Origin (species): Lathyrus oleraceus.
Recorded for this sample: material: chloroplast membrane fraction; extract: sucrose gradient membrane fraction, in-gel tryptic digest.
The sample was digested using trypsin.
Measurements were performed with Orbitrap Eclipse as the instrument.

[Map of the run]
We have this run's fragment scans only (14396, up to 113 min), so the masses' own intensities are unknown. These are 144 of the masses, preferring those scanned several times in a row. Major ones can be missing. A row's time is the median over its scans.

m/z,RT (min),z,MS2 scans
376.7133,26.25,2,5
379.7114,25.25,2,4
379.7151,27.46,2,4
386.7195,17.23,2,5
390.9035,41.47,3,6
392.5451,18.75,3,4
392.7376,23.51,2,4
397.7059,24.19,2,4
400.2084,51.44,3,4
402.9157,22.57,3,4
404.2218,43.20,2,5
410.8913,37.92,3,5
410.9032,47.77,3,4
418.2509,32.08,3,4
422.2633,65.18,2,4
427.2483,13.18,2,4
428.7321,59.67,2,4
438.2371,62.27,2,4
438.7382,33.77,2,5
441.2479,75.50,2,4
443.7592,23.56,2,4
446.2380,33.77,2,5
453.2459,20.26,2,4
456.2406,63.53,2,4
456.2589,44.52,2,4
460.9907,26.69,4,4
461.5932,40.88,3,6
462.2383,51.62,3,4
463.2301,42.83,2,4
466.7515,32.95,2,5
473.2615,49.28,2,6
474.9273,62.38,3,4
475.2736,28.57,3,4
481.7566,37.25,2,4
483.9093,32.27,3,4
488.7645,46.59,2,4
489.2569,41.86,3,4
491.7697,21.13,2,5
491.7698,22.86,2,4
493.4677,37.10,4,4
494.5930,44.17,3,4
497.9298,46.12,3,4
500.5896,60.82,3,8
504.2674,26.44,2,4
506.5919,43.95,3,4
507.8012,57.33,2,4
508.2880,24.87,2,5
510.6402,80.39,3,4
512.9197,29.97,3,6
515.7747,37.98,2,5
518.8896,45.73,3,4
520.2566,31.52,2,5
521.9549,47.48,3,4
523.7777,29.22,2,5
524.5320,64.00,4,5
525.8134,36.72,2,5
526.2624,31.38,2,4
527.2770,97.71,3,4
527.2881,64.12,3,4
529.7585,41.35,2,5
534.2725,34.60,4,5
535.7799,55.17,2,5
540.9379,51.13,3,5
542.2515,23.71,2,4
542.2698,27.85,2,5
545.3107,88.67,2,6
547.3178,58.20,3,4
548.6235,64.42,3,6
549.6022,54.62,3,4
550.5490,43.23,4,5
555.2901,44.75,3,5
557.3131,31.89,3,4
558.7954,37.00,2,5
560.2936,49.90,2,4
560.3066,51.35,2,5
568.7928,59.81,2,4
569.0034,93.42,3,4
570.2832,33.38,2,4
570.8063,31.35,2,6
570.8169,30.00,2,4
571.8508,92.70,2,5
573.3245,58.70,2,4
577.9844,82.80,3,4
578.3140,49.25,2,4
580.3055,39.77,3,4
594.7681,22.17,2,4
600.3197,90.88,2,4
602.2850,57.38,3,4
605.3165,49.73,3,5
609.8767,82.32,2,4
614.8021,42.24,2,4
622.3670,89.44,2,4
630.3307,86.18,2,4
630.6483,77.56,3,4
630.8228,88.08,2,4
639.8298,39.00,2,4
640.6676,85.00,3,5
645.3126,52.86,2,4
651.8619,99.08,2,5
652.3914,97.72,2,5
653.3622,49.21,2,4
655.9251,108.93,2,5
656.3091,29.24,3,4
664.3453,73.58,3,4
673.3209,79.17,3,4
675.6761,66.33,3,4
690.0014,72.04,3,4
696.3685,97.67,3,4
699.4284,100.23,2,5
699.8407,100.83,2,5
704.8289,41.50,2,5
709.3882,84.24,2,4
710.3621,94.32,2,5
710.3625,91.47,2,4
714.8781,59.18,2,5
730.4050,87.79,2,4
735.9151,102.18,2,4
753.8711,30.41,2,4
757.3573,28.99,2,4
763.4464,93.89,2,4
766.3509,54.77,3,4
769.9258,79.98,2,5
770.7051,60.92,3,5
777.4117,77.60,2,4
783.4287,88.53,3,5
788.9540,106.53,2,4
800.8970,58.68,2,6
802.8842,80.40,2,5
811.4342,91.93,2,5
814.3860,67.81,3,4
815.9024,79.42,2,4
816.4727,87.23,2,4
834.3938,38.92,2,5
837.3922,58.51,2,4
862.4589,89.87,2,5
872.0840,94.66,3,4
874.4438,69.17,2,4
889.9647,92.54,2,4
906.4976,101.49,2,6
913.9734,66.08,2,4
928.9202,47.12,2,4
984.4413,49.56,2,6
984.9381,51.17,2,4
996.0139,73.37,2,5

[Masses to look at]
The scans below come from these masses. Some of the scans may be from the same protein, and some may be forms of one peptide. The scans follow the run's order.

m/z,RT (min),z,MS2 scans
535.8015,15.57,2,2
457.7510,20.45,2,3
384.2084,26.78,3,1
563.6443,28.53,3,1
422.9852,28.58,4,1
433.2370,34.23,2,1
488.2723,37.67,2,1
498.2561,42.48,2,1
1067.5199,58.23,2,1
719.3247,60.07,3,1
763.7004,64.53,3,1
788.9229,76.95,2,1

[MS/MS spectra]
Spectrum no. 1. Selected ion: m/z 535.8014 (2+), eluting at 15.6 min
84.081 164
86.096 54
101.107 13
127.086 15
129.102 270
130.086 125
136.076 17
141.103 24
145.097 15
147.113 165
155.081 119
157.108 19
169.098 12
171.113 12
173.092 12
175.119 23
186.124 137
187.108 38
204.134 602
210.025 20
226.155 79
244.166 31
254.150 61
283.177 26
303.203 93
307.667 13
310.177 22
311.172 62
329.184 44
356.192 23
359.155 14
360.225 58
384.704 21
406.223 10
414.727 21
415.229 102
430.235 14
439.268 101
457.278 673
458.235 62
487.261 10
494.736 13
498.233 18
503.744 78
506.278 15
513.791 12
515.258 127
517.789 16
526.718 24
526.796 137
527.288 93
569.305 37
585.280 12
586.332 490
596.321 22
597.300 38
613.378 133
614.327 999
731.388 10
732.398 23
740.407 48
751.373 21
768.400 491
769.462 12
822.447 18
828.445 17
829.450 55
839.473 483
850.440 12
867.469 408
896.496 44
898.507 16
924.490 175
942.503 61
Fragment matches:
147.113 → y1
204.134 → y2
303.203 → y3
360.225 → y4
457.278 → y5
458.235 → b4
515.258 → b5
614.327 → b6
307.667 → b6++
356.192 → b7++
768.400 → b8
384.704 → b8++
867.469 → b9
924.490 → b10
129.102 → y1-H2O
130.086 → y1-NH3
186.124 → y2-H2O
187.108 → y2-NH3
498.233 → b5-NH3
596.321 → b6-H2O
597.300 → b6-NH3
751.373 → b8-NH3
850.440 → b9-NH3
487.261 → a5
586.332 → a6
740.407 → a8
839.473 → a9
896.496 → a10
526.796 → p-H2O++
527.288 → p-NH3++
127.086 → int(PG-CO)
145.097 → int(AT-CO)
155.081 → int(PG)
173.092 → int(AT)
254.150 → int(GVP)
311.172 → int(GVPG)
359.155 → int(ATEG)
84.081 → imm K-NH3
101.107 → imm K
Match: RATEGVPGVGK
Probability correct: 0.99
Not ruled out: none found
Protein: EF-hand domain-containing protein (KIW84_046221, A0A9D4XQE1)

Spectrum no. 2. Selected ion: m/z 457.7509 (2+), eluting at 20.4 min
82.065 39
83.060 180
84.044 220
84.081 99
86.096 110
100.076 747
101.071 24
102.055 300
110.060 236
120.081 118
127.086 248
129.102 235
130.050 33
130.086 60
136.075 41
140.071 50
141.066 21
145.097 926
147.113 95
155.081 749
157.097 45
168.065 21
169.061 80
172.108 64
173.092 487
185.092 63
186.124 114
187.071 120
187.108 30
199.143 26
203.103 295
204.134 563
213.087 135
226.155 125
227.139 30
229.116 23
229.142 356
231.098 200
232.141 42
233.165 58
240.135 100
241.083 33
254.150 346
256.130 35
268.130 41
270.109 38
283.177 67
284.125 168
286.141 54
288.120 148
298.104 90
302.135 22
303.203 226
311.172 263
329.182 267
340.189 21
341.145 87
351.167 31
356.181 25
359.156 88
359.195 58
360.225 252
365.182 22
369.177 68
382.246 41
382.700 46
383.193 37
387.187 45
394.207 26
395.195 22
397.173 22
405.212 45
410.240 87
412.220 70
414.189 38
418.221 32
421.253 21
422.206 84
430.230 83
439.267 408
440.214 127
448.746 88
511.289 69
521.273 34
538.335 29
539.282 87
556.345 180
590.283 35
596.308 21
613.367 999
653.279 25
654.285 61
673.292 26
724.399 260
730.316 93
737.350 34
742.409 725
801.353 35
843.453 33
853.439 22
Against scan 1, the neutral mass is about 156.10 Da lighter. The peaks in common include scan 1's y1, y2, y3 and y4. Shifted by that mass: that scan's b4 to 302.135 (b3 here), b5 to 359.156 (b4 here).
Fragment matches:
147.113 → y1
204.134 → y2
303.203 → y3
360.225 → y4
229.142 → y5++
556.345 → y6
613.367 → y7
742.409 → y8
843.453 → y9
173.092 → b2
302.135 → b3
359.156 → b4
129.102 → y1-H2O
130.086 → y1-NH3
186.124 → y2-H2O
187.108 → y2-NH3
724.399 → y8-H2O
155.081 → b2-H2O
284.125 → b3-H2O
341.145 → b4-H2O
440.214 → b5-H2O
145.097 → a2
448.746 → p-H2O++
157.097 → int(GV)
169.061 → int(EG-H2O)
187.071 → int(EG)
203.103 → int(TE-CO)
213.087 → int(TE-H2O)
231.098 → int(TE)
254.150 → int(GVP)
268.130 → int(EGV-H2O)
270.109 → int(TEG-H2O)
286.141 → int(EGV)
288.120 → int(TEG)
311.172 → int(GVPG)
383.193 → int(EGVP)
387.187 → int(TEGV)
84.044 → imm E-H2O
84.081 → imm K-NH3
102.055 → imm E
Match: ATEGVPGVGK
Probability correct: 0.99
Not ruled out: none found
Protein: EF-hand domain-containing protein (KIW84_046221, A0A9D4XQE1)

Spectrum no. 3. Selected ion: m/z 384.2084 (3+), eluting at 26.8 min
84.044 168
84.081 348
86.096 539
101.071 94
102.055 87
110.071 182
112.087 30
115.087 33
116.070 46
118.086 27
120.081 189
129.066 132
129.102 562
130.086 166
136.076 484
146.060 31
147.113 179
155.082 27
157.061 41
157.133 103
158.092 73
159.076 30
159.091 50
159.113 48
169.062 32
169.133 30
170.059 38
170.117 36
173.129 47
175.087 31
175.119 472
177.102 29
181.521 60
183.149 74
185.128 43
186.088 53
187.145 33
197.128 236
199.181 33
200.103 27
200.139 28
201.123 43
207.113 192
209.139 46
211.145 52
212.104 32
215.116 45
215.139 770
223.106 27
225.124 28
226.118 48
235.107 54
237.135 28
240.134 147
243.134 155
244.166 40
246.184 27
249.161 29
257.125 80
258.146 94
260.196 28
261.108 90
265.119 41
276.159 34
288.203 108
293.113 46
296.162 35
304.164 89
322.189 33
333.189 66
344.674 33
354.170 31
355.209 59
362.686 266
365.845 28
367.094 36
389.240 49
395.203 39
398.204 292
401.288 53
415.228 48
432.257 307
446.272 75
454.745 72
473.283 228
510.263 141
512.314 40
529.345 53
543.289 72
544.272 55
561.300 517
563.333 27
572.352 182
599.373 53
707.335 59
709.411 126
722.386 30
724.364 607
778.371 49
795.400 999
Fragment matches:
175.119 → y1
304.164 → y2
432.257 → y3
561.300 → y4
724.364 → y5
362.686 → y5++
795.400 → y6
398.204 → y6++
454.745 → y7++
243.134 → b2
158.092 → y1-NH3
415.228 → y3-NH3
543.289 → y4-H2O
544.272 → y4-NH3
707.335 → y5-NH3
354.170 → y5-NH3++
778.371 → y6-NH3
510.263 → y8-H2O++
225.124 → b2-H2O
215.139 → a2
157.133 → int(IA-CO)
185.128 → int(IA)
207.113 → int(AY-CO)
235.107 → int(AY)
240.134 → int(EK-H2O)
258.146 → int(EK)
265.119 → int(YE-CO)
293.113 → int(YE)
84.044 → imm E-H2O
84.081 → imm K-NH3
86.096 → imm L/I
102.055 → imm E
112.087 → imm R-NH3
136.076 → imm Y
Match: LEIAYEKER
Probability correct: 0.99
Not ruled out: none found
Protein: SLH domain-containing protein (KIW84_012805, A0A9D5BIE7)

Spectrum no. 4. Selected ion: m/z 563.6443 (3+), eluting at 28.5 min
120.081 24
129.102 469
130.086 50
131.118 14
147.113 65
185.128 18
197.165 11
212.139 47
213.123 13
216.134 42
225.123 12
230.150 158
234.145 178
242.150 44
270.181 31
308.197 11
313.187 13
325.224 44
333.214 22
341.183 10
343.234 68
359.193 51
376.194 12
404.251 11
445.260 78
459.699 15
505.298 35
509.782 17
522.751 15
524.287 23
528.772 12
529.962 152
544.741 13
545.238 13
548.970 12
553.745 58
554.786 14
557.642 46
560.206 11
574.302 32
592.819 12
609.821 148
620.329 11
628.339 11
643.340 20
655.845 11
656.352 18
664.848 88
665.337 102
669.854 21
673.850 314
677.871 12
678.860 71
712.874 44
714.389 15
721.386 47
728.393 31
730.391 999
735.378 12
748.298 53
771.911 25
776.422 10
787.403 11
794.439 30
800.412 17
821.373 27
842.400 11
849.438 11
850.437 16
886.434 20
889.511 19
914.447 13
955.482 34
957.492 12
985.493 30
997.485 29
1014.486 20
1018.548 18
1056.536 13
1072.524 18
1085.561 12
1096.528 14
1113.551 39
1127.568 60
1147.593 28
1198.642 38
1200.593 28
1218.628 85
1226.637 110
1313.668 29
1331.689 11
Fragment matches:
147.113 → y1
234.145 → y2
333.214 → y3
404.251 → y4
505.298 → y5
620.329 → y6
776.422 → y7
889.511 → y8
445.260 → y8++
1018.548 → y9
509.782 → y9++
1147.593 → y10
574.302 → y10++
1218.628 → y11
609.821 → y11++
673.850 → y12++
730.391 → y13++
794.439 → y14++
529.962 → y14+++
230.150 → b2
343.234 → b3
800.412 → b7
592.819 → b10++
643.340 → b11++
678.860 → b12++
728.393 → b13++
771.911 → b14++
129.102 → y1-H2O
130.086 → y1-NH3
216.134 → y2-H2O
664.848 → y12-H2O++
665.337 → y12-NH3++
721.386 → y13-H2O++
212.139 → b2-H2O
213.123 → b2-NH3
325.224 → b3-H2O
669.854 → b12-H2O++
557.642 → p-H2O+++
242.150 → int(LQ)
313.187 → int(LQA)
359.193 → int(TAVS)
Match: TKLQAEELRDTAVSK
Probability correct: 0.99
Not ruled out: none found
Protein: SLH domain-containing protein (KIW84_012805, A0A9D5BIE7)

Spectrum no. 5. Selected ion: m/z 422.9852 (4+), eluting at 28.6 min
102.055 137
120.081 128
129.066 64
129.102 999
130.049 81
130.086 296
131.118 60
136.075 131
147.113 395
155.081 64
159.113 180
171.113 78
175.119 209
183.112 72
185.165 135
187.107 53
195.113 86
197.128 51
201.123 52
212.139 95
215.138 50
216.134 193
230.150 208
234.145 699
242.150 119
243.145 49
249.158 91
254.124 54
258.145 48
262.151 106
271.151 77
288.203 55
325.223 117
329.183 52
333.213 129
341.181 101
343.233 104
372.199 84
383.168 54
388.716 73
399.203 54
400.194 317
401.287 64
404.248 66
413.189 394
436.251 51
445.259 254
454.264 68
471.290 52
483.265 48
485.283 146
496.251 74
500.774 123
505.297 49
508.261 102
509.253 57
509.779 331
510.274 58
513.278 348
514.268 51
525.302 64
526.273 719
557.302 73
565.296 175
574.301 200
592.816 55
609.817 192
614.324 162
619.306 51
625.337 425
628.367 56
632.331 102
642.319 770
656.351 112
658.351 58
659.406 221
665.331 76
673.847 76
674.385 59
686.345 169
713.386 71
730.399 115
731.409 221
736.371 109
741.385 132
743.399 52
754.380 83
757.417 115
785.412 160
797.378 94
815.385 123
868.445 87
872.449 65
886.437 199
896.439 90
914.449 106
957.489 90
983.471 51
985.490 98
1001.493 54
Same neutral mass as scan 4, in a different charge state and at about the same time. Shared peaks include scan 4's y3, y4, y5, y8++, y9++, y10++, y11++ and y12++.
Fragment matches:
147.113 → y1
234.145 → y2
333.213 → y3
404.248 → y4
505.297 → y5
388.716 → y7++
445.259 → y8++
509.779 → y9++
574.301 → y10++
609.817 → y11++
673.847 → y12++
230.150 → b2
343.233 → b3
471.290 → b4
592.816 → b10++
129.102 → y1-H2O
130.086 → y1-NH3
216.134 → y2-H2O
436.251 → y8-H2O++
500.774 → y9-H2O++
565.296 → y10-H2O++
665.331 → y12-NH3++
212.139 → b2-H2O
325.223 → b3-H2O
454.264 → b4-NH3
525.302 → b5-NH3
258.145 → int(AVS)
102.055 → imm E
Match: TKLQAEELRDTAVSK
Probability correct: 0.99
Not ruled out: none found
Protein: SLH domain-containing protein (KIW84_012805, A0A9D5BIE7)

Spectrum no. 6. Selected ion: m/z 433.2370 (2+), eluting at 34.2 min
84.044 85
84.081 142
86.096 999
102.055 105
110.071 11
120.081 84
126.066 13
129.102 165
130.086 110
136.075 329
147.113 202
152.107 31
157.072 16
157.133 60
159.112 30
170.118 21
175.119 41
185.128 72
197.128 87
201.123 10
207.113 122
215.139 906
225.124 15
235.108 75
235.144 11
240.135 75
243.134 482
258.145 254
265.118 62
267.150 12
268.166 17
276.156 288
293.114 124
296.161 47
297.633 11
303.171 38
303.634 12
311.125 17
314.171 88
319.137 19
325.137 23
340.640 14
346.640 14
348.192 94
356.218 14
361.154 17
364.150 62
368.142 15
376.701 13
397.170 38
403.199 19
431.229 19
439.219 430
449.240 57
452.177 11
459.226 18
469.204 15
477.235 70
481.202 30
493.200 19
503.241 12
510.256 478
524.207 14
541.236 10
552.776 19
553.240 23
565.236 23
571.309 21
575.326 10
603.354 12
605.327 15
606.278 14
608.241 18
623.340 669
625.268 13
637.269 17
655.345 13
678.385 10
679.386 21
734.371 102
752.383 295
Relative to scan 3, the neutral mass is about 285.14 Da lighter. Shared peaks include scan 3's b2. Moved by the same mass: scan 3's y3 to 147.113 (y1 here), y4 to 276.156 (y2 here), y5 to 439.219 (y3 here), y6 to 510.256 (y4 here).
Fragment matches:
147.113 → y1
276.156 → y2
439.219 → y3
510.256 → y4
623.340 → y5
752.383 → y6
243.134 → b2
356.218 → b3
129.102 → y1-H2O
130.086 → y1-NH3
258.145 → y2-H2O
605.327 → y5-H2O
303.171 → y5-H2O++
734.371 → y6-H2O
225.124 → b2-H2O
215.139 → a2
157.133 → int(IA-CO)
185.128 → int(IA)
207.113 → int(AY-CO)
235.108 → int(AY)
265.118 → int(YE-CO)
293.114 → int(YE)
296.161 → int(EIA-H2O)
314.171 → int(EIA)
348.192 → int(IAY)
364.150 → int(AYE)
477.235 → int(EIAY)
84.044 → imm E-H2O
84.081 → imm K-NH3
86.096 → imm L/I
102.055 → imm E
136.075 → imm Y
Match: LEIAYEK
Probability correct: 0.99
Not ruled out: none found
Protein: SLH domain-containing protein (KIW84_012805, A0A9D5BIE7)

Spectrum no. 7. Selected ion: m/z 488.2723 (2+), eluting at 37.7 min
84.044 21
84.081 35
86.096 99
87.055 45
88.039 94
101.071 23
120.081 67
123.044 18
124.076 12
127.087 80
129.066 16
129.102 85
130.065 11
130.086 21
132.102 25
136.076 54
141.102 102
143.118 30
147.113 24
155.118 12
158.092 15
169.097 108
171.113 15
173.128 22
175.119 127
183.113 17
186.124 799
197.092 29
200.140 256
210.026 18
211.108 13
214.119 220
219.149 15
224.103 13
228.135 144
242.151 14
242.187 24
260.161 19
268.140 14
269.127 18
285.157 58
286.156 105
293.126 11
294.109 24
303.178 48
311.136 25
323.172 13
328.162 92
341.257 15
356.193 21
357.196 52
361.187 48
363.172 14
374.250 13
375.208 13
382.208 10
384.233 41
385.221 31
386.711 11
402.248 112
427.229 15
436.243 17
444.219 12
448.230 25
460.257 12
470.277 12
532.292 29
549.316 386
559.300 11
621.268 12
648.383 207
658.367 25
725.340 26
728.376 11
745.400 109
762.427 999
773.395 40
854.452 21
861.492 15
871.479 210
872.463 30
Fragment matches:
175.119 → y1
303.178 → y2
402.248 → y3
549.316 → y4
648.383 → y5
762.427 → y6
861.492 → y7
214.119 → b2
328.162 → b3
427.229 → b4
158.092 → y1-NH3
384.233 → y3-H2O
385.221 → y3-NH3
532.292 → y4-NH3
745.400 → y6-NH3
197.092 → b2-NH3
311.136 → b3-NH3
87.055 → a1
186.124 → a2
200.140 → int(VQ-CO)
228.135 → int(VQ)
361.187 → int(NVF)
460.257 → int(VNVF)
84.044 → imm Q-NH3
101.071 → imm Q
120.081 → imm F
Match: NVNVFVQR
Probability correct: 0.99
Not ruled out: none found
Protein: LETM1-like protein (KIW84_062264, A0A9D4W7Y5)

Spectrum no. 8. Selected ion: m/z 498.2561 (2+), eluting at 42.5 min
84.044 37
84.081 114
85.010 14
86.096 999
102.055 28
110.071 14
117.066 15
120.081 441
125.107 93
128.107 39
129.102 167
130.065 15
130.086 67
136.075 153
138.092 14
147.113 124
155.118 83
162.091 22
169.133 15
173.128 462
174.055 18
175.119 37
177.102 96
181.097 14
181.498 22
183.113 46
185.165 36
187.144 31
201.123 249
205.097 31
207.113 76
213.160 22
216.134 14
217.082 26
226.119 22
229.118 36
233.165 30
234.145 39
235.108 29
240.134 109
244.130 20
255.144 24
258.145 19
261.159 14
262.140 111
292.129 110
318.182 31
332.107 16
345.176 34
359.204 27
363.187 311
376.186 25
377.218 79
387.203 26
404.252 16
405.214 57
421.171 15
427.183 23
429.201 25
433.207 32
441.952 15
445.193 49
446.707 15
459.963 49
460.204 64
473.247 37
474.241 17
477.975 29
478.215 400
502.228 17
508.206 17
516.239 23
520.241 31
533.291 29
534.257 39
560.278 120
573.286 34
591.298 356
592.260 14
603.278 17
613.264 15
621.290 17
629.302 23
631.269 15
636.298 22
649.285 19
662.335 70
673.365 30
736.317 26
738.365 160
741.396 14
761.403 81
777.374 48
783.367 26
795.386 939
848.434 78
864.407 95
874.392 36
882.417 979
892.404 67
Fragment matches:
147.113 → y1
262.140 → y2
363.187 → y3
478.215 → y4
591.298 → y5
738.365 → y6
795.386 → y7
882.417 → y8
201.123 → b2
258.145 → b3
405.214 → b4
129.102 → y1-H2O
130.086 → y1-NH3
244.130 → y2-H2O
345.176 → y3-H2O
460.204 → y4-H2O
573.286 → y5-H2O
777.374 → y7-H2O
864.407 → y8-H2O
183.113 → b2-H2O
240.134 → b3-H2O
387.203 → b4-H2O
173.128 → a2
377.218 → a4
177.102 → int(GF-CO)
205.097 → int(GF)
217.082 → int(DT)
229.118 → int(ID)
233.165 → int(FI-CO)
261.159 → int(FI)
292.129 → int(SGF)
318.182 → int(GFI)
332.107 → int(DTD)
376.186 → int(FID)
433.207 → int(GFID)
445.193 → int(IDTD)
84.081 → imm K-NH3
86.096 → imm L/I
120.081 → imm F
Match: LSGFIDTDK
Probability correct: 0.99
Not ruled out: none found
Protein: SLH domain-containing protein (KIW84_012805, A0A9D5BIE7)

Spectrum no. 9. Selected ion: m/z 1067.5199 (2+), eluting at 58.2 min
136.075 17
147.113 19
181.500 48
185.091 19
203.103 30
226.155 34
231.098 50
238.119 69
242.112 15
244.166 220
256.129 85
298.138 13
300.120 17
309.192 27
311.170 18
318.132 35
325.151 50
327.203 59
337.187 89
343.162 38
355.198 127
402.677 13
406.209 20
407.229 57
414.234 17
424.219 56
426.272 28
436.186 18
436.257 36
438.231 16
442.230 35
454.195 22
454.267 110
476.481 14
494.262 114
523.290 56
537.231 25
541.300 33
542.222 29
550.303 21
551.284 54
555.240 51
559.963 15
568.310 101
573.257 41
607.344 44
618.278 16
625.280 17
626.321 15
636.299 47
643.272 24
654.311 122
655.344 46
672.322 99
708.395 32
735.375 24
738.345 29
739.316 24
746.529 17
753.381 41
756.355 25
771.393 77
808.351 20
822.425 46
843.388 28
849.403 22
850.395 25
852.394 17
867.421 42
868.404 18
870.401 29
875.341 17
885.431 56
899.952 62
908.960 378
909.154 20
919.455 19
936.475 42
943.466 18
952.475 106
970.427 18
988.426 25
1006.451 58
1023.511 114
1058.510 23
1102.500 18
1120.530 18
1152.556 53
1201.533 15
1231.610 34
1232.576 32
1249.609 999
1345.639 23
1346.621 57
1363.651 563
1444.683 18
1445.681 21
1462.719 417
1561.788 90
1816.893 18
Fragment matches:
147.113 → y1
244.166 → y2
407.229 → y3
494.262 → y4
607.344 → y5
708.395 → y6
936.475 → y8
1023.511 → y9
1152.556 → y10
1249.609 → y11
1363.651 → y12
1462.719 → y13
1561.788 → y14
908.960 → y17++
952.475 → y18++
231.098 → b2
318.132 → b3
573.257 → b6
672.322 → b7
771.393 → b8
885.431 → b9
226.155 → y2-H2O
919.455 → y8-NH3
1232.576 → y11-NH3
1345.639 → y12-H2O
1346.621 → y12-NH3
1445.681 → y13-NH3
899.952 → y17-H2O++
943.466 → y18-H2O++
300.120 → b3-H2O
454.195 → b5-H2O
555.240 → b6-H2O
654.311 → b7-H2O
753.381 → b8-H2O
867.421 → b9-H2O
868.404 → b9-NH3
203.103 → a2
1058.510 → p-H2O++
185.091 → int(SP)
238.119 → int(PGT-H2O)
242.112 → int(SPG)
256.129 → int(PGT)
311.170 → int(VNP)
343.162 → int(SPGT)
355.198 → int(PGTV)
414.234 → int(TVVN)
454.267 → int(PGTVV)
542.222 → int(PESNN)
568.310 → int(PGTVVN)
643.272 → int(PESNNT)
136.075 → imm Y
Match: TESPGTVVNPESNNTISYPK
Probability correct: 0.99
Not ruled out: none found
Protein: SLH domain-containing protein (KIW84_012805, A0A9D5BIE7)

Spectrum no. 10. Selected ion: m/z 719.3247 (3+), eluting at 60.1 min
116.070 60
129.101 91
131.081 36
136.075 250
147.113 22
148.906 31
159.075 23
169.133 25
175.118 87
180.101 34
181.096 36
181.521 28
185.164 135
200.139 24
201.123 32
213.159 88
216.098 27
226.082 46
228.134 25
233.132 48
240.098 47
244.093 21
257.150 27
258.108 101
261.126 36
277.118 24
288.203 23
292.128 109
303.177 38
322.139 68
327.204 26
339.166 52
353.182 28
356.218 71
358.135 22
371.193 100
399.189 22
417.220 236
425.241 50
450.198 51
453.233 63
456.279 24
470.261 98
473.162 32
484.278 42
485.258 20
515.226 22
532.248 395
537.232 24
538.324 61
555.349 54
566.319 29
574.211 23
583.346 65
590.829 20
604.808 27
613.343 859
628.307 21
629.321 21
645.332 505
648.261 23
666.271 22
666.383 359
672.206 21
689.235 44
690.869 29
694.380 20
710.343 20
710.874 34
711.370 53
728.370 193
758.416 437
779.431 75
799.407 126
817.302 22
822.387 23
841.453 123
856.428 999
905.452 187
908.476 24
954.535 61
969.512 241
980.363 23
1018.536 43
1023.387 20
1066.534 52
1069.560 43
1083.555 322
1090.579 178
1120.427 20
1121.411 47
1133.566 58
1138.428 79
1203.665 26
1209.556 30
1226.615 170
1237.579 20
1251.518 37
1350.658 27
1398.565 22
Fragment matches:
175.118 → y1
303.177 → y3
417.220 → y4
532.248 → y5
645.332 → y6
758.416 → y7
905.452 → y8
453.233 → y8++
1018.536 → y9
1133.566 → y10
159.075 → b2
322.139 → b3
450.198 → b4
537.232 → b5
666.271 → b6
1023.387 → b9
1138.428 → b10
1251.518 → b11
1398.565 → b12
515.226 → y5-NH3
628.307 → y6-NH3
371.193 → y7-NH3++
841.453 → y8-CH4SO
954.535 → y9-CH4SO
1069.560 → y10-CH4SO
648.261 → b6-H2O
1120.427 → b10-H2O
1121.411 → b10-NH3
131.081 → a2
358.135 → int(ENN)
473.162 → int(NNED)
136.075 → imm Y
Match: SAYQSENNEDLM[Oxidation]IIDNGAR
Probability correct: 0.99
Not ruled out: none found
Protein: LETM1-like protein (KIW84_062264, A0A9D4W7Y5)

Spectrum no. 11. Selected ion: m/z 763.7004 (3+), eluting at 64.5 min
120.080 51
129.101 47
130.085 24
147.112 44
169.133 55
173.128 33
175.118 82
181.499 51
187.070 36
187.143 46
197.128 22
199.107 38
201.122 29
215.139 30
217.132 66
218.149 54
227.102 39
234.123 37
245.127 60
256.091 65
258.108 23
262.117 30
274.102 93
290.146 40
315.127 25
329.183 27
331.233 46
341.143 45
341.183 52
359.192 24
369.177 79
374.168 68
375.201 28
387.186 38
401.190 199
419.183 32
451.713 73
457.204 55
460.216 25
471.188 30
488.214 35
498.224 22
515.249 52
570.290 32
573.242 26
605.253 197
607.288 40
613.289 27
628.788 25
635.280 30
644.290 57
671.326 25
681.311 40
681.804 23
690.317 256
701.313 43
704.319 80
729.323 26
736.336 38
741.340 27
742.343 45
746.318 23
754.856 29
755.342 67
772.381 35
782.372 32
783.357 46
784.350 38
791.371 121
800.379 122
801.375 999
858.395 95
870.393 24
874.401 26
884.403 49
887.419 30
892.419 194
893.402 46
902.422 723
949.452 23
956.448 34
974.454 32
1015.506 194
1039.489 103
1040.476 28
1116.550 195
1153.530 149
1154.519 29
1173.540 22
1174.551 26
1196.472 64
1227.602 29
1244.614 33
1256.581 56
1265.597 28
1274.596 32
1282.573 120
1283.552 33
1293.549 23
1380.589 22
Fragment matches:
175.118 → y1
290.146 → y2
419.183 → y3
605.253 → y5
704.319 → y6
801.375 → y7
401.190 → y7++
902.422 → y8
451.713 → y8++
1015.506 → y9
1116.550 → y10
1244.614 → y11
187.070 → b2
274.102 → b3
387.186 → b4
515.249 → b5
644.290 → b6
701.313 → b7
800.379 → b8
887.419 → b9
974.454 → b10
1173.540 → b12
1274.596 → b13
784.350 → y7-NH3
884.403 → y8-H2O
1227.602 → y11-NH3
256.091 → b3-H2O
369.177 → b4-H2O
498.224 → b5-NH3
782.372 → b8-H2O
783.357 → b8-NH3
870.393 → b9-NH3
956.448 → b10-H2O
1256.581 → b13-H2O
359.192 → a4
772.381 → a8
169.133 → int(PV-CO)
173.128 → int(SL-CO)
187.143 → int(TI-CO)
197.128 → int(PV)
199.107 → int(TP)
201.122 → int(SL)
215.139 → int(TI)
258.108 → int(QE)
315.127 → int(QEG)
329.183 → int(SLQ)
374.168 → int(SSAQ)
1174.551 → b12 isotope
Match: ADSLQEGVSSAQTITPVGEEDR
Probability correct: 0.99
Not ruled out: none found
Protein: LETM1-like protein (KIW84_062264, A0A9D4W7Y5)

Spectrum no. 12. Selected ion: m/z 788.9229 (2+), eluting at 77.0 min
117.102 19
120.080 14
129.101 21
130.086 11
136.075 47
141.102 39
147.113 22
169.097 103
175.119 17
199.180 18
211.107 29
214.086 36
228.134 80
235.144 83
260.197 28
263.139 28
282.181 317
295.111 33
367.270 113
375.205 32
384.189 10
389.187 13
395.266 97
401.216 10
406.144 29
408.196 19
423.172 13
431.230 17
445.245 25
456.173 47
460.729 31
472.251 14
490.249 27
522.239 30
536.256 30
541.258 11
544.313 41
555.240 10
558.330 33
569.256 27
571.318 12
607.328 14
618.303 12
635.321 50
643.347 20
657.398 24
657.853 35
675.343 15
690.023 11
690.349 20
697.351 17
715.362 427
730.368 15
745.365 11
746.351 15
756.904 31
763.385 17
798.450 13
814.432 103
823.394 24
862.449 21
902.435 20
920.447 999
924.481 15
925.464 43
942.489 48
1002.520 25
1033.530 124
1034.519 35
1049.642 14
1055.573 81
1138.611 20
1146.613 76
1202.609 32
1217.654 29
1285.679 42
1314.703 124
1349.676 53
Fragment matches:
175.119 → y1
401.216 → y3
472.251 → y4
635.321 → y5
823.394 → y7
920.447 → y8
460.729 → y8++
1033.530 → y9
1146.613 → y10
1217.654 → y11
1314.703 → y12
657.853 → y12++
263.139 → b2
431.230 → b4
544.313 → b5
657.398 → b6
384.189 → y3-NH3
902.435 → y8-H2O
235.144 → a2
141.102 → int(PA-CO)
169.097 → int(PA)
282.181 → int(PAL)
395.266 → int(PALI)
136.075 → imm Y
Match: YVPALIPSTYAPER
Probability correct: 0.99
Not ruled out: none found
Protein: LETM1-like protein (KIW84_062264, A0A9D4W7Y5)
Likely interfering peptide: VQFM[Oxidation]LQVPQDDIK, charge 2, m/z 788.91; its peaks: y1 147.113, b2 228.134, y2 260.197, b3 375.205, y4 490.249, b4 522.239, y6 715.362, b6 763.385, y7 814.432, b7 862.449, y8 942.489, y9 1055.573, y10 1202.609, y11 1349.676

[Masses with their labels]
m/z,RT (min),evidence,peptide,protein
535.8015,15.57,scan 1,RATEGVPGVGK,EF-hand domain-containing protein (A0A9D4XQE1)
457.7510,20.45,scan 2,ATEGVPGVGK,EF-hand domain-containing protein (A0A9D4XQE1)
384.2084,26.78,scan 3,LEIAYEKER,SLH domain-containing protein (A0A9D5BIE7)
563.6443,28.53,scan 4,TKLQAEELRDTAVSK,SLH domain-containing protein (A0A9D5BIE7)
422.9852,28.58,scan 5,TKLQAEELRDTAVSK,SLH domain-containing protein (A0A9D5BIE7)
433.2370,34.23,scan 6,LEIAYEK,SLH domain-containing protein (A0A9D5BIE7)
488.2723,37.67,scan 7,NVNVFVQR,LETM1-like protein (A0A9D4W7Y5)
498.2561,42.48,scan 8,LSGFIDTDK,SLH domain-containing protein (A0A9D5BIE7)
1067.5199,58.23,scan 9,TESPGTVVNPESNNTISYPK,SLH domain-containing protein (A0A9D5BIE7)
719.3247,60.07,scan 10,SAYQSENNEDLM[Oxidation]IIDNGAR,LETM1-like protein (A0A9D4W7Y5)
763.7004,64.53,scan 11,ADSLQEGVSSAQTITPVGEEDR,LETM1-like protein (A0A9D4W7Y5)
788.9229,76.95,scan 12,YVPALIPSTYAPER,LETM1-like protein (A0A9D4W7Y5)

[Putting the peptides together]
- Scans 1 and 2: 2 peptides of EF-hand domain-containing protein (KIW84_046221, A0A9D4XQE1). These scans cover residues 126-136 of its 166 residues.
- Scans 3, 4, 5, 6, 8 and 9: 5 peptides of SLH domain-containing protein (KIW84_012805, A0A9D5BIE7). These scans cover residues 337-356, 603-611, 773-781 and 922-936 of its 983 residues.
- Scans 7, 10, 11 and 12: 4 peptides of LETM1-like protein (KIW84_062264, A0A9D4W7Y5). These scans cover residues 197-204, 631-652, 741-759 and 864-877 of its 905 residues.